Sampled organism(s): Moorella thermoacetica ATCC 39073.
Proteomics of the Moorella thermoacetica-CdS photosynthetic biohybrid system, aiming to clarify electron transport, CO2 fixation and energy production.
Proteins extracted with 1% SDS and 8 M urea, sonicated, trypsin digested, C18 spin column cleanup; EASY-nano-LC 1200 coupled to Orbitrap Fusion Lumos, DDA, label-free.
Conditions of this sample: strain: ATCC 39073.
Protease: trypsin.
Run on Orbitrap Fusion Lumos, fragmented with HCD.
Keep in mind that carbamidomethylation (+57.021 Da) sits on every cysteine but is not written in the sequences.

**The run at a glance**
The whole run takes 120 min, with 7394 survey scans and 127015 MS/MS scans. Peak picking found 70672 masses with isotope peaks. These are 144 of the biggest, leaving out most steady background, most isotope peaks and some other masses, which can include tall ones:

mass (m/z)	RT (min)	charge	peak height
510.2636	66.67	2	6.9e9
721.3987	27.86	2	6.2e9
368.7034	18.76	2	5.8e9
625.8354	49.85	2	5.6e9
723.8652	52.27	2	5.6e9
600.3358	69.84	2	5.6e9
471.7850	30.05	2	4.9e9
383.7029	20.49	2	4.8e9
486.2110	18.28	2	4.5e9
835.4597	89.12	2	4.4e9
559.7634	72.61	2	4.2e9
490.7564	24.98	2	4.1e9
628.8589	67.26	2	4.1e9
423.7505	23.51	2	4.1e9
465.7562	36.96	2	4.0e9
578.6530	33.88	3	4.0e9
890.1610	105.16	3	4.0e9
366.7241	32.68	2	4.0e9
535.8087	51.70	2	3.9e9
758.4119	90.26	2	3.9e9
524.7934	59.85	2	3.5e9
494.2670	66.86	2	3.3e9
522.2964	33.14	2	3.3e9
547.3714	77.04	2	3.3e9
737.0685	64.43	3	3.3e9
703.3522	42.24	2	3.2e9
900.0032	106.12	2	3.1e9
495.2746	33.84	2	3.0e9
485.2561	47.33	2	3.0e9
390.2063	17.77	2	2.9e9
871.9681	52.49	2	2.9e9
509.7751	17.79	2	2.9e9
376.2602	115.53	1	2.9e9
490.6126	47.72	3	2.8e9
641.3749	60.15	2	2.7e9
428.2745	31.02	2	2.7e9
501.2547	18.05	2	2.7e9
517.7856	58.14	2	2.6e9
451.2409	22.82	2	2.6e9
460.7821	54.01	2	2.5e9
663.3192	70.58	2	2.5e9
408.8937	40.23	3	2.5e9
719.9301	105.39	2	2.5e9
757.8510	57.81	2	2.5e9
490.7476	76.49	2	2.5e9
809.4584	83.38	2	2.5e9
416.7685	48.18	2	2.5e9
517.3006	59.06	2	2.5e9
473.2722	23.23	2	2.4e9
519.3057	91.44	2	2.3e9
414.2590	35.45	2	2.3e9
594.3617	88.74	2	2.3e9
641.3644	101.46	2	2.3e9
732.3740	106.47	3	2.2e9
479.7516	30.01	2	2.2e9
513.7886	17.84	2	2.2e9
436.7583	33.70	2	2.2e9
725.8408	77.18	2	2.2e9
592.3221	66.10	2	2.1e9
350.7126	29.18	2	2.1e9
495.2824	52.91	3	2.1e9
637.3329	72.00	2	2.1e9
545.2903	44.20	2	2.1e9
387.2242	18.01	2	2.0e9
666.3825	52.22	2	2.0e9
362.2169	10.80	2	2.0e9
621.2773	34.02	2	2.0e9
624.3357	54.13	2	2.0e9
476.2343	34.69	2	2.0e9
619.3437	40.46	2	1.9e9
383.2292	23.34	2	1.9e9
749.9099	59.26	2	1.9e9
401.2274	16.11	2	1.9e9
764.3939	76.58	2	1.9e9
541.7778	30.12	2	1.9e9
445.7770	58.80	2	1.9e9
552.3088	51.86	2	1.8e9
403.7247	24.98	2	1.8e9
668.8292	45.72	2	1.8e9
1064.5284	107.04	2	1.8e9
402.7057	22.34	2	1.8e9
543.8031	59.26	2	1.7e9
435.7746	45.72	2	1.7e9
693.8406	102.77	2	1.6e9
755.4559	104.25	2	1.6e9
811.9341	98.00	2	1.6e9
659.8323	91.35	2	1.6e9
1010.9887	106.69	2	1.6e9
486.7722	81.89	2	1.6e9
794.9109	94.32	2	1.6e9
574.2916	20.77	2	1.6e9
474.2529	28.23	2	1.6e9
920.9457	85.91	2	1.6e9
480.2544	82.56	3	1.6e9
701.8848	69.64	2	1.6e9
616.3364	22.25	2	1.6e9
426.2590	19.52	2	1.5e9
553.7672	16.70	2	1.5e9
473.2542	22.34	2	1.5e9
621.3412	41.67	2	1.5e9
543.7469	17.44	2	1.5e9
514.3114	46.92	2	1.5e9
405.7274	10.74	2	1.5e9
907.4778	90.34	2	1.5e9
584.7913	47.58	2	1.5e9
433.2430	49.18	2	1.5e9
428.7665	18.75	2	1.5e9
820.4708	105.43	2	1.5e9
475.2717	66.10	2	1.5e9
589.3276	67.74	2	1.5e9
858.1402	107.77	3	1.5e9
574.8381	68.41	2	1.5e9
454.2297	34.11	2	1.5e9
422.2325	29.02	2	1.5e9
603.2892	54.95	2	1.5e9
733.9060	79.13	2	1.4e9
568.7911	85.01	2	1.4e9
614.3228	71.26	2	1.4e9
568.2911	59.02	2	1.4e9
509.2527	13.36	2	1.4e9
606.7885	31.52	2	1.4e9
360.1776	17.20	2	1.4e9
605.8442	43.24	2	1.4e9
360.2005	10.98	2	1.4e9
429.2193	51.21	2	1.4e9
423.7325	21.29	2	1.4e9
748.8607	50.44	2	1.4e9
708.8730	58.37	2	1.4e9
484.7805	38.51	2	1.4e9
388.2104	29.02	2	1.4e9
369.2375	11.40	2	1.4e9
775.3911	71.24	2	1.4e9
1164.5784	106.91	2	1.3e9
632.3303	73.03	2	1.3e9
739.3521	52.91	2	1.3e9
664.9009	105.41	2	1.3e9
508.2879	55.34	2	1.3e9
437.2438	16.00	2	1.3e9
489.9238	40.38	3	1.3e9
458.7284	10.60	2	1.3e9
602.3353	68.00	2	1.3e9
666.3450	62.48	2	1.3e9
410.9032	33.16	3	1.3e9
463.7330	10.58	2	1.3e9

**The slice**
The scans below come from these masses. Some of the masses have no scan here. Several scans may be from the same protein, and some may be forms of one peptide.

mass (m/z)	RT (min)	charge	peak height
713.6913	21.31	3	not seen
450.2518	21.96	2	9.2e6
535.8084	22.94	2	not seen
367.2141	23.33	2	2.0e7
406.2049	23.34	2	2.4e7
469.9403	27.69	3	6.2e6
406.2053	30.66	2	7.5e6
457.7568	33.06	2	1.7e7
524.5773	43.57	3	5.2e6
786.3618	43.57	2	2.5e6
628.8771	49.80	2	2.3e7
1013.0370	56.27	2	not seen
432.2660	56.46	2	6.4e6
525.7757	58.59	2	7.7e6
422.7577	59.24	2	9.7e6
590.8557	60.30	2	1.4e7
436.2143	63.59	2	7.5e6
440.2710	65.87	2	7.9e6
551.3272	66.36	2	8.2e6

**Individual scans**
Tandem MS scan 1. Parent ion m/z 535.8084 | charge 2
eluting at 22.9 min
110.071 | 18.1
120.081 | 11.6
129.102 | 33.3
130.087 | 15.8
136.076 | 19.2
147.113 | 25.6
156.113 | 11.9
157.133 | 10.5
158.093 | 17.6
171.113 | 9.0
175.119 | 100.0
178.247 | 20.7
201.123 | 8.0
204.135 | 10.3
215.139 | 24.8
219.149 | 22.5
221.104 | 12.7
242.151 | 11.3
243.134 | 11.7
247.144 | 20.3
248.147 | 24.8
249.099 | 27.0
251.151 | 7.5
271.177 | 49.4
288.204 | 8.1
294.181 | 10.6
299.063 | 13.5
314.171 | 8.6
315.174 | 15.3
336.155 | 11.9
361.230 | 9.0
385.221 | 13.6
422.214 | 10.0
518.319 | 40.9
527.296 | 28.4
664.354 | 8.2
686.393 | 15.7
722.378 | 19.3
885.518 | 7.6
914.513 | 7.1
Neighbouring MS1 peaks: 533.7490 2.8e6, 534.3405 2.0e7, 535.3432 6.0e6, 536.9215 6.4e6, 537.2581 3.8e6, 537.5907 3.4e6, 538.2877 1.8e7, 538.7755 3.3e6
Matched peaks:
175.119	y_1
686.393	y_7
914.513	y_9
385.221	b_3
158.093	y_1-NH3
527.296	precursor-NH3 2+
Possible identities:
1. RLDLGVQGGR [strong]
From: AMP-dependent synthetase and ligase (Moth_1980, Q2RH11)

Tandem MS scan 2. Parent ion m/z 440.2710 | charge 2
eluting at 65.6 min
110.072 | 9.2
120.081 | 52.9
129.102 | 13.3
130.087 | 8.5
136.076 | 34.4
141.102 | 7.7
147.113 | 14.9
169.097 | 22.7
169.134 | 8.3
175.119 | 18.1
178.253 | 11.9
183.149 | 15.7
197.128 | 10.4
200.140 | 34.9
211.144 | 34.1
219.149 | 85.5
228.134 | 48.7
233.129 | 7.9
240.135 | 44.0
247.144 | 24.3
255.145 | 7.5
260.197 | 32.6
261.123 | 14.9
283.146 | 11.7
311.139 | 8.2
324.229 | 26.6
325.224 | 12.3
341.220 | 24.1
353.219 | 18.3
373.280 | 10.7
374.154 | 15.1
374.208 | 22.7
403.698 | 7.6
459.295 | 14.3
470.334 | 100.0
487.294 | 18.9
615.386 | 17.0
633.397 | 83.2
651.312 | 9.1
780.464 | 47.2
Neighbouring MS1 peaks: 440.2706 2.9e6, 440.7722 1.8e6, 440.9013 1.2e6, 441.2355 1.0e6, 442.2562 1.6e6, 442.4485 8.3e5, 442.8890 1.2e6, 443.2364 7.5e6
Matched peaks:
147.113	y_1
260.197	y_2
373.280	y_3
470.334	y_4
633.397	y_5
780.464	y_6
247.144	b_2
129.102	y_1-H2O
130.087	y_1-NH3
219.149	a_2
183.149	internal PL-CO
211.144	internal PL
233.129	internal YP-CO
261.123	internal YP
283.146	internal FY-CO
311.139	internal FY
324.229	internal PLL
374.208	internal YPL
487.294	internal YPLL
120.081	F immonium
136.076	Y immonium
Possible identities:
1. VFYPLLK [very strong]
From: AMP-dependent synthetase and ligase (Moth_1980, Q2RH11)

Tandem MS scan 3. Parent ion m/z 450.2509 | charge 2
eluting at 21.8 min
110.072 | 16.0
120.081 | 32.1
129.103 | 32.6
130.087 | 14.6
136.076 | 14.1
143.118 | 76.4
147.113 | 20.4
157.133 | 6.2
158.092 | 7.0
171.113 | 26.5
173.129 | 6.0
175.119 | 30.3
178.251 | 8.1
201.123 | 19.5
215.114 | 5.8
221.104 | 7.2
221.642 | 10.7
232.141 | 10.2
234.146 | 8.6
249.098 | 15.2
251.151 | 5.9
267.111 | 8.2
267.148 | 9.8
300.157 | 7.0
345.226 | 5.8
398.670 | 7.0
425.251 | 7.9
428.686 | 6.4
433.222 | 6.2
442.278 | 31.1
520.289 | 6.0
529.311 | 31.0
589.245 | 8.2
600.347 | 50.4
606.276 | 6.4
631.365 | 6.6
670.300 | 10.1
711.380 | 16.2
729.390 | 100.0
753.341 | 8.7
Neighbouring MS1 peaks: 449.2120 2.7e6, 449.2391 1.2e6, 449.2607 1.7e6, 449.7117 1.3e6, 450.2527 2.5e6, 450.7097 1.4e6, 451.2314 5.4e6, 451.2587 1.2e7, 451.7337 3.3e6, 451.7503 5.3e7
Matched peaks:
175.119	y_1
232.141	y_2
345.226	y_3
442.278	y_4
221.642	y_4 2+
529.311	y_5
600.347	y_6
729.390	y_7
171.113	b_2
300.157	b_3
158.092	y_1-NH3
215.114	y_2-NH3
425.251	y_4-NH3
711.380	y_7-H2O
143.118	a_2
Possible identities:
1. AVEASPLGR [very strong]
From: AMP-dependent synthetase and ligase (Moth_1980, Q2RH11)

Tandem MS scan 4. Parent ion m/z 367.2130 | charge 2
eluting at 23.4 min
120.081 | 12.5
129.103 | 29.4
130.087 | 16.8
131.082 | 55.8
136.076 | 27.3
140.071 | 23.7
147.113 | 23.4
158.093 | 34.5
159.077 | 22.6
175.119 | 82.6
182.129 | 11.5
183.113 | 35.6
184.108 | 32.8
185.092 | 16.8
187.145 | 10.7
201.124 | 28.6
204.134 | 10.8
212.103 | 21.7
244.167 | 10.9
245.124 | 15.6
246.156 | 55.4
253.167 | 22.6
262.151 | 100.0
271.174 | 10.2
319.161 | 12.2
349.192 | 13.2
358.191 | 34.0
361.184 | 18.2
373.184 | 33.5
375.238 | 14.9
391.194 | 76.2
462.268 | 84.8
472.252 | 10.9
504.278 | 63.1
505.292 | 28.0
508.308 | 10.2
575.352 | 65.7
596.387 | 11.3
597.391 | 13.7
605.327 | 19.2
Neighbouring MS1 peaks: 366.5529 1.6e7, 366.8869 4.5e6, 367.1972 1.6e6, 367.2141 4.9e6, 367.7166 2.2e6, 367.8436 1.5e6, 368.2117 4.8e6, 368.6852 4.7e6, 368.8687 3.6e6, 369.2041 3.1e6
Matched peaks:
175.119	y_1
375.238	y_3
462.268	y_4
575.352	y_5
159.077	b_2
158.093	y_1-NH3
271.174	y_2-NH3
131.082	a_2
244.167	a_3
Possible identities:
1. SALSSLR [moderate]
From: AMP-dependent synthetase and ligase (Moth_1980, Q2RH11), if the peptide is right

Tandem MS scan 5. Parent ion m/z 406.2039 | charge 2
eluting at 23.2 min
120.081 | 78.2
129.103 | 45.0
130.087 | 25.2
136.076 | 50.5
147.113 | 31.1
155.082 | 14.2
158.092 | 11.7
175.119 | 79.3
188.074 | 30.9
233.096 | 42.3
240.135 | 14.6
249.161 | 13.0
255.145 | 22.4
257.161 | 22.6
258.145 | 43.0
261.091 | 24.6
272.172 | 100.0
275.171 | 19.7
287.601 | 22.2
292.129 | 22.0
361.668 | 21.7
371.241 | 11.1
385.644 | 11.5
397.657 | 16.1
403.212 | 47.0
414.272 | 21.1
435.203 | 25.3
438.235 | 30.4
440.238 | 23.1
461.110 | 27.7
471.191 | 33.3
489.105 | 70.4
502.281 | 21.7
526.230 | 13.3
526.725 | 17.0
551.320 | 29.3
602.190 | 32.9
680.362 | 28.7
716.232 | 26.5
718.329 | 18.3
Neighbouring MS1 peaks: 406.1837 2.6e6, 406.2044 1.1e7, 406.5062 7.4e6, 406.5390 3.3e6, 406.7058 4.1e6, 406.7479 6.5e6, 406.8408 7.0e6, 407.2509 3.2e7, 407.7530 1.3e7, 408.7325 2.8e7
Matched peaks:
147.113	y_1
551.320	y_5
680.362	y_6
261.091	b_2
129.103	y_1-H2O
130.087	y_1-NH3
233.096	a_2
240.135	internal ASV-H2O
258.145	internal ASV
120.081	F immonium
Possible identities:
1. MEFASVK [strong]
From: AMP-dependent synthetase and ligase (Moth_1980, Q2RH11)

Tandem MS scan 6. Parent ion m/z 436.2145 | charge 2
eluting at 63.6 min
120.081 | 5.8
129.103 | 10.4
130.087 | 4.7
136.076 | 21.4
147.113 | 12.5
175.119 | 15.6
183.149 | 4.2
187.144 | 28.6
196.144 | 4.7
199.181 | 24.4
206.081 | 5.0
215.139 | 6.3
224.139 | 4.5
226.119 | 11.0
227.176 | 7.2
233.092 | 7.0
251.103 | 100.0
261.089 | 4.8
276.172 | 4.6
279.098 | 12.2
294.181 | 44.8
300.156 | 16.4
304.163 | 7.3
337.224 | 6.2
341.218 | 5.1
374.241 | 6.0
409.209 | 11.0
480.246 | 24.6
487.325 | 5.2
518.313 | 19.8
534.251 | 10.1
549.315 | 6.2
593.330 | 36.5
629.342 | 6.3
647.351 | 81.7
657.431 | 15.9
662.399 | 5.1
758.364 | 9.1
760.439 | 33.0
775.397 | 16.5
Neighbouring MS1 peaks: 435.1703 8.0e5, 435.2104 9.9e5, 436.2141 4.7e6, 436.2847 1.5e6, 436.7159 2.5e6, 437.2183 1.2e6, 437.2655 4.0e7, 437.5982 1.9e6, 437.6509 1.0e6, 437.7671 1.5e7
Matched peaks:
147.113	y_1
294.181	y_2
409.209	y_3
480.246	y_4
593.330	y_5
279.098	b_2
129.103	y_1-H2O
130.087	y_1-NH3
276.172	y_2-H2O
261.089	b_2-H2O
251.103	a_2
300.156	internal LAD
120.081	F immonium
136.076	Y immonium
Possible identities:
1. DYLADFK [very strong]
From: AMP-dependent synthetase and ligase (Moth_1980, Q2RH11)

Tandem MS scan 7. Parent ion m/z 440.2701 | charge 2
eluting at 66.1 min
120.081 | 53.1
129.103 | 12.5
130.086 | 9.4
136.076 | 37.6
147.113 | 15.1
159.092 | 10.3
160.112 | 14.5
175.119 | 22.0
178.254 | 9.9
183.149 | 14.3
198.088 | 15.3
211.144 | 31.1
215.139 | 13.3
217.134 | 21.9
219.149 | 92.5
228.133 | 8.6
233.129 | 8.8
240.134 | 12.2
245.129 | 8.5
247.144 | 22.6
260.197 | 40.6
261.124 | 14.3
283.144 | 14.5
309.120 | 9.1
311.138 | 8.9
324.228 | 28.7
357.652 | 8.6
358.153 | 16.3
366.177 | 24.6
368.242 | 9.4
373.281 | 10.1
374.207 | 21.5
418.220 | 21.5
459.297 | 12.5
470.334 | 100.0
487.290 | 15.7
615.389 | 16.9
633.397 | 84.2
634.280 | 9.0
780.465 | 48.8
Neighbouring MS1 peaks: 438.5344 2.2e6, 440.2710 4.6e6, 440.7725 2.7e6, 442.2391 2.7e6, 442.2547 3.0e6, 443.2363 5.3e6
Same precursor as scan 2 and at about the same time. Recurring here: that scan's b_2, y_1, y_2, y_3, y_4, y_5 and y_6.
Matched peaks:
147.113	y_1
260.197	y_2
373.281	y_3
470.334	y_4
633.397	y_5
780.465	y_6
247.144	b_2
129.103	y_1-H2O
130.086	y_1-NH3
219.149	a_2
183.149	internal PL-CO
211.144	internal PL
233.129	internal YP-CO
261.124	internal YP
283.144	internal FY-CO
311.138	internal FY
324.228	internal PLL
374.207	internal YPL
487.290	internal YPLL
120.081	F immonium
136.076	Y immonium
Possible identities:
1. VFYPLLK [very strong]
From: AMP-dependent synthetase and ligase (Moth_1980, Q2RH11)

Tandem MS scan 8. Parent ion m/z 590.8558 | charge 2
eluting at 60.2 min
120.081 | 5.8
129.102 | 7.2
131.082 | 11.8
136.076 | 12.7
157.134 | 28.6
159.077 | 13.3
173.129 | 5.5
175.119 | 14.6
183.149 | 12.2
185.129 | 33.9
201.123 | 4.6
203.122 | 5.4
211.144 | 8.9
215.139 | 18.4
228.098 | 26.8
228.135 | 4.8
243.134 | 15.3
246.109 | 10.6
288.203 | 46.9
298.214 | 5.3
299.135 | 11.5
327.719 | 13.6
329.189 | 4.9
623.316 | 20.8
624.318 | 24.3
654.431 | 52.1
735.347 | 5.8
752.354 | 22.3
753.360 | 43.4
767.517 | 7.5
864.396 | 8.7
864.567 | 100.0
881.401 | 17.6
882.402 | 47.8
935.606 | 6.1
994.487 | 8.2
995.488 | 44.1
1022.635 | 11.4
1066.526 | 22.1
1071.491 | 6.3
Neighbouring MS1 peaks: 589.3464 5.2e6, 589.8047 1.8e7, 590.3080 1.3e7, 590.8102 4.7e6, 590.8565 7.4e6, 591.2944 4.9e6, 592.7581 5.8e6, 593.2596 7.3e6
Matched peaks:
175.119	y_1
288.203	y_2
654.431	y_6
327.719	y_6 2+
767.517	y_7
864.567	y_8
935.606	y_9
1022.635	y_10
159.077	b_2
246.109	b_3
228.098	b_3-H2O
299.135	b_4-H2O
131.082	a_2
183.149	internal PL-CO
211.144	internal PL
Possible identities:
1. SASAPLPVAVLR [very strong]
From: AMP-dependent synthetase and ligase (Moth_1980, Q2RH11)
Likely interfering peptide: LALEEGYDLR [z=2] - b_2 185.129, b_3 298.214, y_5 623.316, y_6 752.354, y_7 881.401, y_8 994.487

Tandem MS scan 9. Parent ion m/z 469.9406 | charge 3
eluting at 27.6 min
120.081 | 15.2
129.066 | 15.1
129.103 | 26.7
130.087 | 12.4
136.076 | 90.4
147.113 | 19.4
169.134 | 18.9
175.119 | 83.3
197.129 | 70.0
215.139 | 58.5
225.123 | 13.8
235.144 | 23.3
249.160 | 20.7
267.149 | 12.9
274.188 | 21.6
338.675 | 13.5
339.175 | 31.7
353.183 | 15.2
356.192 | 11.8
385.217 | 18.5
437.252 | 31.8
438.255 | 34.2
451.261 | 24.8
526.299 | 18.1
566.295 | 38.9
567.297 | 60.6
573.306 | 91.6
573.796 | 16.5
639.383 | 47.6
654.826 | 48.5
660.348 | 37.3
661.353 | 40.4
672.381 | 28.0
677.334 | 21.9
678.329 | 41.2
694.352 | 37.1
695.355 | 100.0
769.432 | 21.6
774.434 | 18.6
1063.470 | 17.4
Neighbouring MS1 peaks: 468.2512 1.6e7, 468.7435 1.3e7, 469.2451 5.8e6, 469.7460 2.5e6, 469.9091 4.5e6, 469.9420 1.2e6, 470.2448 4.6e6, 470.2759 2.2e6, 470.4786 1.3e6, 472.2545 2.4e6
Matched peaks:
175.119	y_1
274.188	y_2
573.306	y_5
672.381	y_6
769.432	y_7
385.217	y_7 2+
235.144	b_5 2+
526.299	b_6
639.383	b_7
353.183	b_4-NH3
438.255	b_10-NH3 2+
Possible identities:
1. KPGSVGLPVGNQVR [very strong]
From: AMP-dependent synthetase and ligase (Moth_1980, Q2RH11)

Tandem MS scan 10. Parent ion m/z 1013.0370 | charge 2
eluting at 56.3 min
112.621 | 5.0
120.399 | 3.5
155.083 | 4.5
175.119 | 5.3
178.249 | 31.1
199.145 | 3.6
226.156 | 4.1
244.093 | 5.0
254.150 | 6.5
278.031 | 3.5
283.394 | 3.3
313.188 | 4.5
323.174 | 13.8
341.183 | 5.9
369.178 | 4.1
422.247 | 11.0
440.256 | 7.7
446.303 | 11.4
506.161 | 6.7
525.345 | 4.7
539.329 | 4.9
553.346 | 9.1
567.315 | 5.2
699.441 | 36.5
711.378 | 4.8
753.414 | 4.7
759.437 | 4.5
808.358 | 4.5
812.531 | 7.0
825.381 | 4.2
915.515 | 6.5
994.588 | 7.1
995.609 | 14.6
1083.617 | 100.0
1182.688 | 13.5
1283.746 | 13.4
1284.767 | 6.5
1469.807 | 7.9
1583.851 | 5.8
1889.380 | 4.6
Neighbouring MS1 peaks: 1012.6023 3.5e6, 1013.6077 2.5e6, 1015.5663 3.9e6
Matched peaks:
175.119	y_1
759.437	y_7
1083.617	y_11
1182.688	y_12
1283.746	y_13
1469.807	y_15
1583.851	y_16
199.145	b_2
313.188	b_3
825.381	b_8-H2O
244.093	internal NE
Possible identities:
1. VVNENGETVPAGVTGEVVVR [very strong]
From: AMP-dependent synthetase and ligase (Moth_1980, Q2RH11)

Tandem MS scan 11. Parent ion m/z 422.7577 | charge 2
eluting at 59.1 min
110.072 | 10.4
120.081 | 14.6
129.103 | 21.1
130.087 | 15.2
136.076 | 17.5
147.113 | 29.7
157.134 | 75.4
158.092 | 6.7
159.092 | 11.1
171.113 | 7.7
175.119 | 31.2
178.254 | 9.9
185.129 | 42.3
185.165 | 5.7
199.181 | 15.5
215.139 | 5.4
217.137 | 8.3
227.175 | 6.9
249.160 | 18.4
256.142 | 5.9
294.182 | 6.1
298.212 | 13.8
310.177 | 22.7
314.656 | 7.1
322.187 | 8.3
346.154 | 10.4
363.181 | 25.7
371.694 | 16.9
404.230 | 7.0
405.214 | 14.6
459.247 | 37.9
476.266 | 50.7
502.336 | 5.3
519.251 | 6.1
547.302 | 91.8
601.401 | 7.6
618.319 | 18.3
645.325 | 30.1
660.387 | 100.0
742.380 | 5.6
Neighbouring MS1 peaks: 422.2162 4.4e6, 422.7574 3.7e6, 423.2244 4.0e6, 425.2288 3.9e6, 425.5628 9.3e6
Matched peaks:
175.119	y_1
363.181	y_3
476.266	y_4
547.302	y_5
660.387	y_6
185.129	b_2
298.212	b_3
158.092	y_1-NH3
346.154	y_3-NH3
322.187	y_6-NH3 2+
157.134	a_2
171.113	internal LG
199.181	internal LL-CO
227.175	internal LL
Possible identities:
1. ALLALGMR [very strong]
From: AMP-dependent synthetase and ligase (Moth_1980, Q2RH11)

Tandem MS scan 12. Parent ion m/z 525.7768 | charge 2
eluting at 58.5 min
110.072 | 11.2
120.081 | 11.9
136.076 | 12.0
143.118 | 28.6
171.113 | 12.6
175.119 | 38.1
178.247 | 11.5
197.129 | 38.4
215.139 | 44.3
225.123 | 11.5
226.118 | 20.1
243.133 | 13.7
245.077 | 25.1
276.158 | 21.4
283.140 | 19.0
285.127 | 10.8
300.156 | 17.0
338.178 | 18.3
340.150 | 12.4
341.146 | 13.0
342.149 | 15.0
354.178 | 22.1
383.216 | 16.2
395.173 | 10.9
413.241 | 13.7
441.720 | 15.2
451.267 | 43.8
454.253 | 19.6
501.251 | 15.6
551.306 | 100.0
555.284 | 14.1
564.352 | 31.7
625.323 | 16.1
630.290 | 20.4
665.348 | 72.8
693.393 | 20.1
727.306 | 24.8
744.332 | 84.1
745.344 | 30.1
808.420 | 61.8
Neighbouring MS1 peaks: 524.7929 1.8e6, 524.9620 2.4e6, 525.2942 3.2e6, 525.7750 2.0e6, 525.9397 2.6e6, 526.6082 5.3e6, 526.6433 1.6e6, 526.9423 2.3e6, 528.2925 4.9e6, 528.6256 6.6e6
Matched peaks:
175.119	y_1
338.178	y_2
451.267	y_3
564.352	y_4
693.393	y_5
808.420	y_6
243.133	b_2
225.123	b_2-H2O
340.150	b_3-H2O
215.139	a_2
136.076	Y immonium
Possible identities:
1. EIDEILYR [very strong]
From: AMP-dependent synthetase and ligase (Moth_1980, Q2RH11)

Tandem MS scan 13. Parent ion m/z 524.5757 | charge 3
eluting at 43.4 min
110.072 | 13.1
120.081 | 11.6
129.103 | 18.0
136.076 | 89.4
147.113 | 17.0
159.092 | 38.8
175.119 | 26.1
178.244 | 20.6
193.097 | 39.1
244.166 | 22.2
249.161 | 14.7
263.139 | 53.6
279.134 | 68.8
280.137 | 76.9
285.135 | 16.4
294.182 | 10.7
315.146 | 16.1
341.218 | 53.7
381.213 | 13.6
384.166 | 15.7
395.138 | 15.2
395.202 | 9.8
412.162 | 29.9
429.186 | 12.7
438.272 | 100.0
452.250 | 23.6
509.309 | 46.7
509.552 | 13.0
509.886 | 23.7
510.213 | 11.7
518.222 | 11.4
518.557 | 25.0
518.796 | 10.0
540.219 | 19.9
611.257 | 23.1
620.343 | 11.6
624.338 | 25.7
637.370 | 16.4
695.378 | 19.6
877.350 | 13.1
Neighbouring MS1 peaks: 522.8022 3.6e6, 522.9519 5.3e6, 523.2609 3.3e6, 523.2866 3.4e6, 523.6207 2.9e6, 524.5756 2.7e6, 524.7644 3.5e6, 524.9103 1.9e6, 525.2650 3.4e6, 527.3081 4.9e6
Matched peaks:
147.113	y_1
294.182	y_2
381.213	y_3
452.250	y_4
624.338	y_6
695.378	y_7
877.350	b_7
129.103	y_1-H2O
193.097	a_2
110.072	H immonium
120.081	F immonium
136.076	Y immonium
Possible identities:
1. GYFHNEEATAASFK [strong]
From: AMP-dependent synthetase and ligase (Moth_1980, Q2RH11)

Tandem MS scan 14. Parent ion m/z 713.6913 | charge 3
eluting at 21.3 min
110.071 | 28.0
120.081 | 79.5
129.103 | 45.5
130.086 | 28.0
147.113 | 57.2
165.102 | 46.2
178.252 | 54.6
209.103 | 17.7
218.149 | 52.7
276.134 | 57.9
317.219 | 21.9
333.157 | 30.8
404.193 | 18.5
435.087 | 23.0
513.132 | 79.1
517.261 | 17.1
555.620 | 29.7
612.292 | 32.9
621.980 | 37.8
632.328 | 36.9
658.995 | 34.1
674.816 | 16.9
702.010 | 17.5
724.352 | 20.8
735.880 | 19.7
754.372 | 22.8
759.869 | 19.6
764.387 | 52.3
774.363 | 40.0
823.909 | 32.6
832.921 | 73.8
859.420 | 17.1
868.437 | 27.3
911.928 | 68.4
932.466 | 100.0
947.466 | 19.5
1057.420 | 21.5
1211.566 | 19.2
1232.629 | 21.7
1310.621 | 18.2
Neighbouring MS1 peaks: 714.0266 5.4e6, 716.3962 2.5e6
Matched peaks:
147.113	y_1
218.149	y_2
317.219	y_3
632.328	y_6
735.880	y_15 2+
764.387	y_16 2+
832.921	y_17 2+
868.437	y_18 2+
932.466	y_20 2+
621.980	y_20 3+
276.134	b_2
333.157	b_3
404.193	b_4
612.292	b_6
754.372	b_16 2+
911.928	b_19 2+
129.103	y_1-H2O
130.086	y_1-NH3
823.909	y_17-H2O 2+
859.420	y_18-H2O 2+
774.363	b_17-NH3 2+
209.103	internal AH
110.071	H immonium
120.081	F immonium
Possible identities:
1. FQGAAHGAGAGTRPIN[Deamidated]GEEVAK [strong]
From: AMP-dependent synthetase and ligase (Moth_1980, Q2RH11)

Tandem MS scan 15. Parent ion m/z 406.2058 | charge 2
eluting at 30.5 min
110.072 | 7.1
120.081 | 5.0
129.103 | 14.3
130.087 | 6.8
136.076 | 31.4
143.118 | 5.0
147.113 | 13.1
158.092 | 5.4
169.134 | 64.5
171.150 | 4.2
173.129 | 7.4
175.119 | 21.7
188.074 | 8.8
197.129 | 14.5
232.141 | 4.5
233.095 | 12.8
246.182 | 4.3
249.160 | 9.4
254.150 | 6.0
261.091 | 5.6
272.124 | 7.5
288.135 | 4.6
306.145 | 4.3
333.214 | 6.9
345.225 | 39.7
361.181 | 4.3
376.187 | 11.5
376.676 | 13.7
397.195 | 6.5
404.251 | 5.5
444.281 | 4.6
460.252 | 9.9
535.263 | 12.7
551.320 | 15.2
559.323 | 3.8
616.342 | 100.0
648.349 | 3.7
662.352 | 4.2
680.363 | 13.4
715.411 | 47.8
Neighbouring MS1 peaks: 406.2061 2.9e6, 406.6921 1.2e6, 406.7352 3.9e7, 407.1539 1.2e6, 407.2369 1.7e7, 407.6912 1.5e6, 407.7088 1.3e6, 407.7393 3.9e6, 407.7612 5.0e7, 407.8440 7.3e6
The same precursor as scan 5, but 7 min later. The peaks in common include scan 5's b_2, y_1, y_5 and y_6.
Matched peaks:
147.113	y_1
246.182	y_2
333.214	y_3
404.251	y_4
551.320	y_5
680.363	y_6
261.091	b_2
129.103	y_1-H2O
130.087	y_1-NH3
662.352	y_6-H2O
233.095	a_2
120.081	F immonium
Possible identities:
1. MEFASVK [very strong]
From: AMP-dependent synthetase and ligase (Moth_1980, Q2RH11)

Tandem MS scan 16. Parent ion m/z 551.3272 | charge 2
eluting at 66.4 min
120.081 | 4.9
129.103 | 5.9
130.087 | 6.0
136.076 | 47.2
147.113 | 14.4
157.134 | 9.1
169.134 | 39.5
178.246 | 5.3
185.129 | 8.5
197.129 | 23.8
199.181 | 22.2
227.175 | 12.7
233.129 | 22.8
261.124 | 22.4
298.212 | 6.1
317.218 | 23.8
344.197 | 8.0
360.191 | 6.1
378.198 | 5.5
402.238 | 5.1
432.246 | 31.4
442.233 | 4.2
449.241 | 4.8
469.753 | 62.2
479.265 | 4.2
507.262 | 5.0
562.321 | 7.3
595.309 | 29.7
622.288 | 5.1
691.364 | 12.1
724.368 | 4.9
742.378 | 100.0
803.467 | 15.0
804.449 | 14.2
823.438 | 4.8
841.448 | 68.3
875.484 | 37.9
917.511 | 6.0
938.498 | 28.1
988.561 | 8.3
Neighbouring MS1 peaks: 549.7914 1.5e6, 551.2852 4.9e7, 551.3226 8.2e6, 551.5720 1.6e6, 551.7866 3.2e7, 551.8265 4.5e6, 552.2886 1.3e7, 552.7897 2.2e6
Matched peaks:
147.113	y_1
378.198	y_4
449.241	y_5
562.321	y_6
691.364	y_7
804.449	y_8
875.484	y_9
988.561	y_10
227.175	b_2
298.212	b_3
129.103	y_1-H2O
130.087	y_1-NH3
360.191	y_4-H2O
199.181	a_2
Possible identities:
1. LLALELASGSK [strong]
From: AMP-dependent synthetase and ligase (Moth_1980, Q2RH11)
Likely interfering peptide: YPFVYDLGK [z=2] - b_2 261.124, y_3 317.218, y_4 432.246, b_4 507.262, y_5 595.309, y_7 841.448, y_8 938.498

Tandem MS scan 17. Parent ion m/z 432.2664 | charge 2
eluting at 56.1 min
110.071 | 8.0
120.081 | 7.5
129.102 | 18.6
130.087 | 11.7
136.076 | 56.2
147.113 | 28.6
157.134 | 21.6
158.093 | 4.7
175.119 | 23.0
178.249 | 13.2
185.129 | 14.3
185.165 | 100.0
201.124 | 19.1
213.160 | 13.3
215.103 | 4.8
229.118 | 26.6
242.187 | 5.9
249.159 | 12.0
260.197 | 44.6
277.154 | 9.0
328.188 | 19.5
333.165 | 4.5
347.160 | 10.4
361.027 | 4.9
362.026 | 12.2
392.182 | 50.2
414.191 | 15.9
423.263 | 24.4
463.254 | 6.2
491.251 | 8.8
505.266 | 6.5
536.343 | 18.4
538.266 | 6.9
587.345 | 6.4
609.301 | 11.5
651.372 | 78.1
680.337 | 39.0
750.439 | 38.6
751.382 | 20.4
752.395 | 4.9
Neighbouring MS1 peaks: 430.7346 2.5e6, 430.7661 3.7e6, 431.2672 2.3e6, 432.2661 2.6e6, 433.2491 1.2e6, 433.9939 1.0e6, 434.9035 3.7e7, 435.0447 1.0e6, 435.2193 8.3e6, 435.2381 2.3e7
Matched peaks:
147.113	y_1
260.197	y_2
423.263	y_3
536.343	y_4
651.372	y_5
750.439	y_6
213.160	b_2
328.188	b_3
129.102	y_1-H2O
130.087	y_1-NH3
242.187	y_2-H2O
185.165	a_2
201.124	internal DL-CO
215.103	internal VD
229.118	internal DL
249.159	internal LY-CO
277.154	internal LY
392.182	internal DLY
491.251	internal VDLY
505.266	internal DLYL
136.076	Y immonium
Possible identities:
1. LVDLYLK [very strong]
From: AMP-dependent synthetase and ligase (Moth_1980, Q2RH11)

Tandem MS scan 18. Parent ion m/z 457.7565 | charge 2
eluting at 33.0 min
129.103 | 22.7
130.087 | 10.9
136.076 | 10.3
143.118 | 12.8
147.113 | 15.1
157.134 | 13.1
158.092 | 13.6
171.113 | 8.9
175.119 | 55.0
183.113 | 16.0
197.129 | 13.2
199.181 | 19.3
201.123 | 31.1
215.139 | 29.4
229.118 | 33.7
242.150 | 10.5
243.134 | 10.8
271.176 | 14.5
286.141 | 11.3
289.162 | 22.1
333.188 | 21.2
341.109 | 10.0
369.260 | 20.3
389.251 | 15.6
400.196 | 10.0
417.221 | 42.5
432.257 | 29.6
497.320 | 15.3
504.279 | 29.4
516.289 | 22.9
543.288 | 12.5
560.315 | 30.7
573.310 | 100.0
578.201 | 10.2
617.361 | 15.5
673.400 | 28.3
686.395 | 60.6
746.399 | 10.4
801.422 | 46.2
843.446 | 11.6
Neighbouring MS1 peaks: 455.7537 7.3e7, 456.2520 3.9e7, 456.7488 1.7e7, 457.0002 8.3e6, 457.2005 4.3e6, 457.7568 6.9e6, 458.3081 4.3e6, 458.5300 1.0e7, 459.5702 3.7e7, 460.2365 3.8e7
Against scan 1, this peptide measures about 156.10 Da lighter. Shared peaks include scan 1's y_1 and y_7. Shifted by that mass: that scan's b_3 to 229.118 (b_2 here).
Matched peaks:
175.119	y_1
289.162	y_3
417.221	y_4
516.289	y_5
573.310	y_6
686.395	y_7
801.422	y_8
229.118	b_2
158.092	y_1-NH3
400.196	y_4-NH3
201.123	a_2
143.118	internal LG-CO
171.113	internal LG
286.141	internal DLG
Possible identities:
1. LDLGVQGGR [very strong]
From: AMP-dependent synthetase and ligase (Moth_1980, Q2RH11)
Likely interfering peptide: ELLQVASR [z=2] - b_2 243.134, y_3 333.188, y_4 432.257, y_5 560.315, y_6 673.400

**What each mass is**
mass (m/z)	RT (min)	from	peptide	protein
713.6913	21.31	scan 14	FQGAAHGAGAGTRPIN[Deamidated]GEEVAK	AMP-dependent synthetase and ligase (Q2RH11)
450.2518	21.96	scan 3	AVEASPLGR	AMP-dependent synthetase and ligase (Q2RH11)
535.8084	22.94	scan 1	RLDLGVQGGR	AMP-dependent synthetase and ligase (Q2RH11)
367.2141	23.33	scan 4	SALSSLR (uncertain)	AMP-dependent synthetase and ligase (Q2RH11), if the peptide is right
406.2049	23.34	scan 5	MEFASVK	AMP-dependent synthetase and ligase (Q2RH11)
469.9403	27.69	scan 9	KPGSVGLPVGNQVR	AMP-dependent synthetase and ligase (Q2RH11)
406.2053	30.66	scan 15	MEFASVK	AMP-dependent synthetase and ligase (Q2RH11)
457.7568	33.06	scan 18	LDLGVQGGR	AMP-dependent synthetase and ligase (Q2RH11)
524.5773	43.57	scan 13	GYFHNEEATAASFK	AMP-dependent synthetase and ligase (Q2RH11)
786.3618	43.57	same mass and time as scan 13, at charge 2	GYFHNEEATAASFK	AMP-dependent synthetase and ligase (Q2RH11)
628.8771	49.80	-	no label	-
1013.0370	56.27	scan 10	VVNENGETVPAGVTGEVVVR	AMP-dependent synthetase and ligase (Q2RH11)
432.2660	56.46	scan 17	LVDLYLK	AMP-dependent synthetase and ligase (Q2RH11)
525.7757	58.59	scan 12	EIDEILYR	AMP-dependent synthetase and ligase (Q2RH11)
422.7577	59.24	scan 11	ALLALGMR	AMP-dependent synthetase and ligase (Q2RH11)
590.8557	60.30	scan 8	SASAPLPVAVLR	AMP-dependent synthetase and ligase (Q2RH11)
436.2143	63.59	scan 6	DYLADFK	AMP-dependent synthetase and ligase (Q2RH11)
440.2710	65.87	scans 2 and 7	VFYPLLK	AMP-dependent synthetase and ligase (Q2RH11)
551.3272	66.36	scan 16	LLALELASGSK	AMP-dependent synthetase and ligase (Q2RH11)

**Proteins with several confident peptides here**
- Scans 1, 2, 3, 5, 6, 7, 8, 9, 10, 11, 12, 13, 14, 15, 16, 17 and 18: 15 peptides of AMP-dependent synthetase and ligase (Moth_1980, Q2RH11). These scans cover residues 1-7, 47-54, 116-122, 128-148, 153-161, 284-295, 329-362, 369-382, 421-428, 472-478, 502-508 and 510-531 of its 532 residues. Scan 4 may belong here too.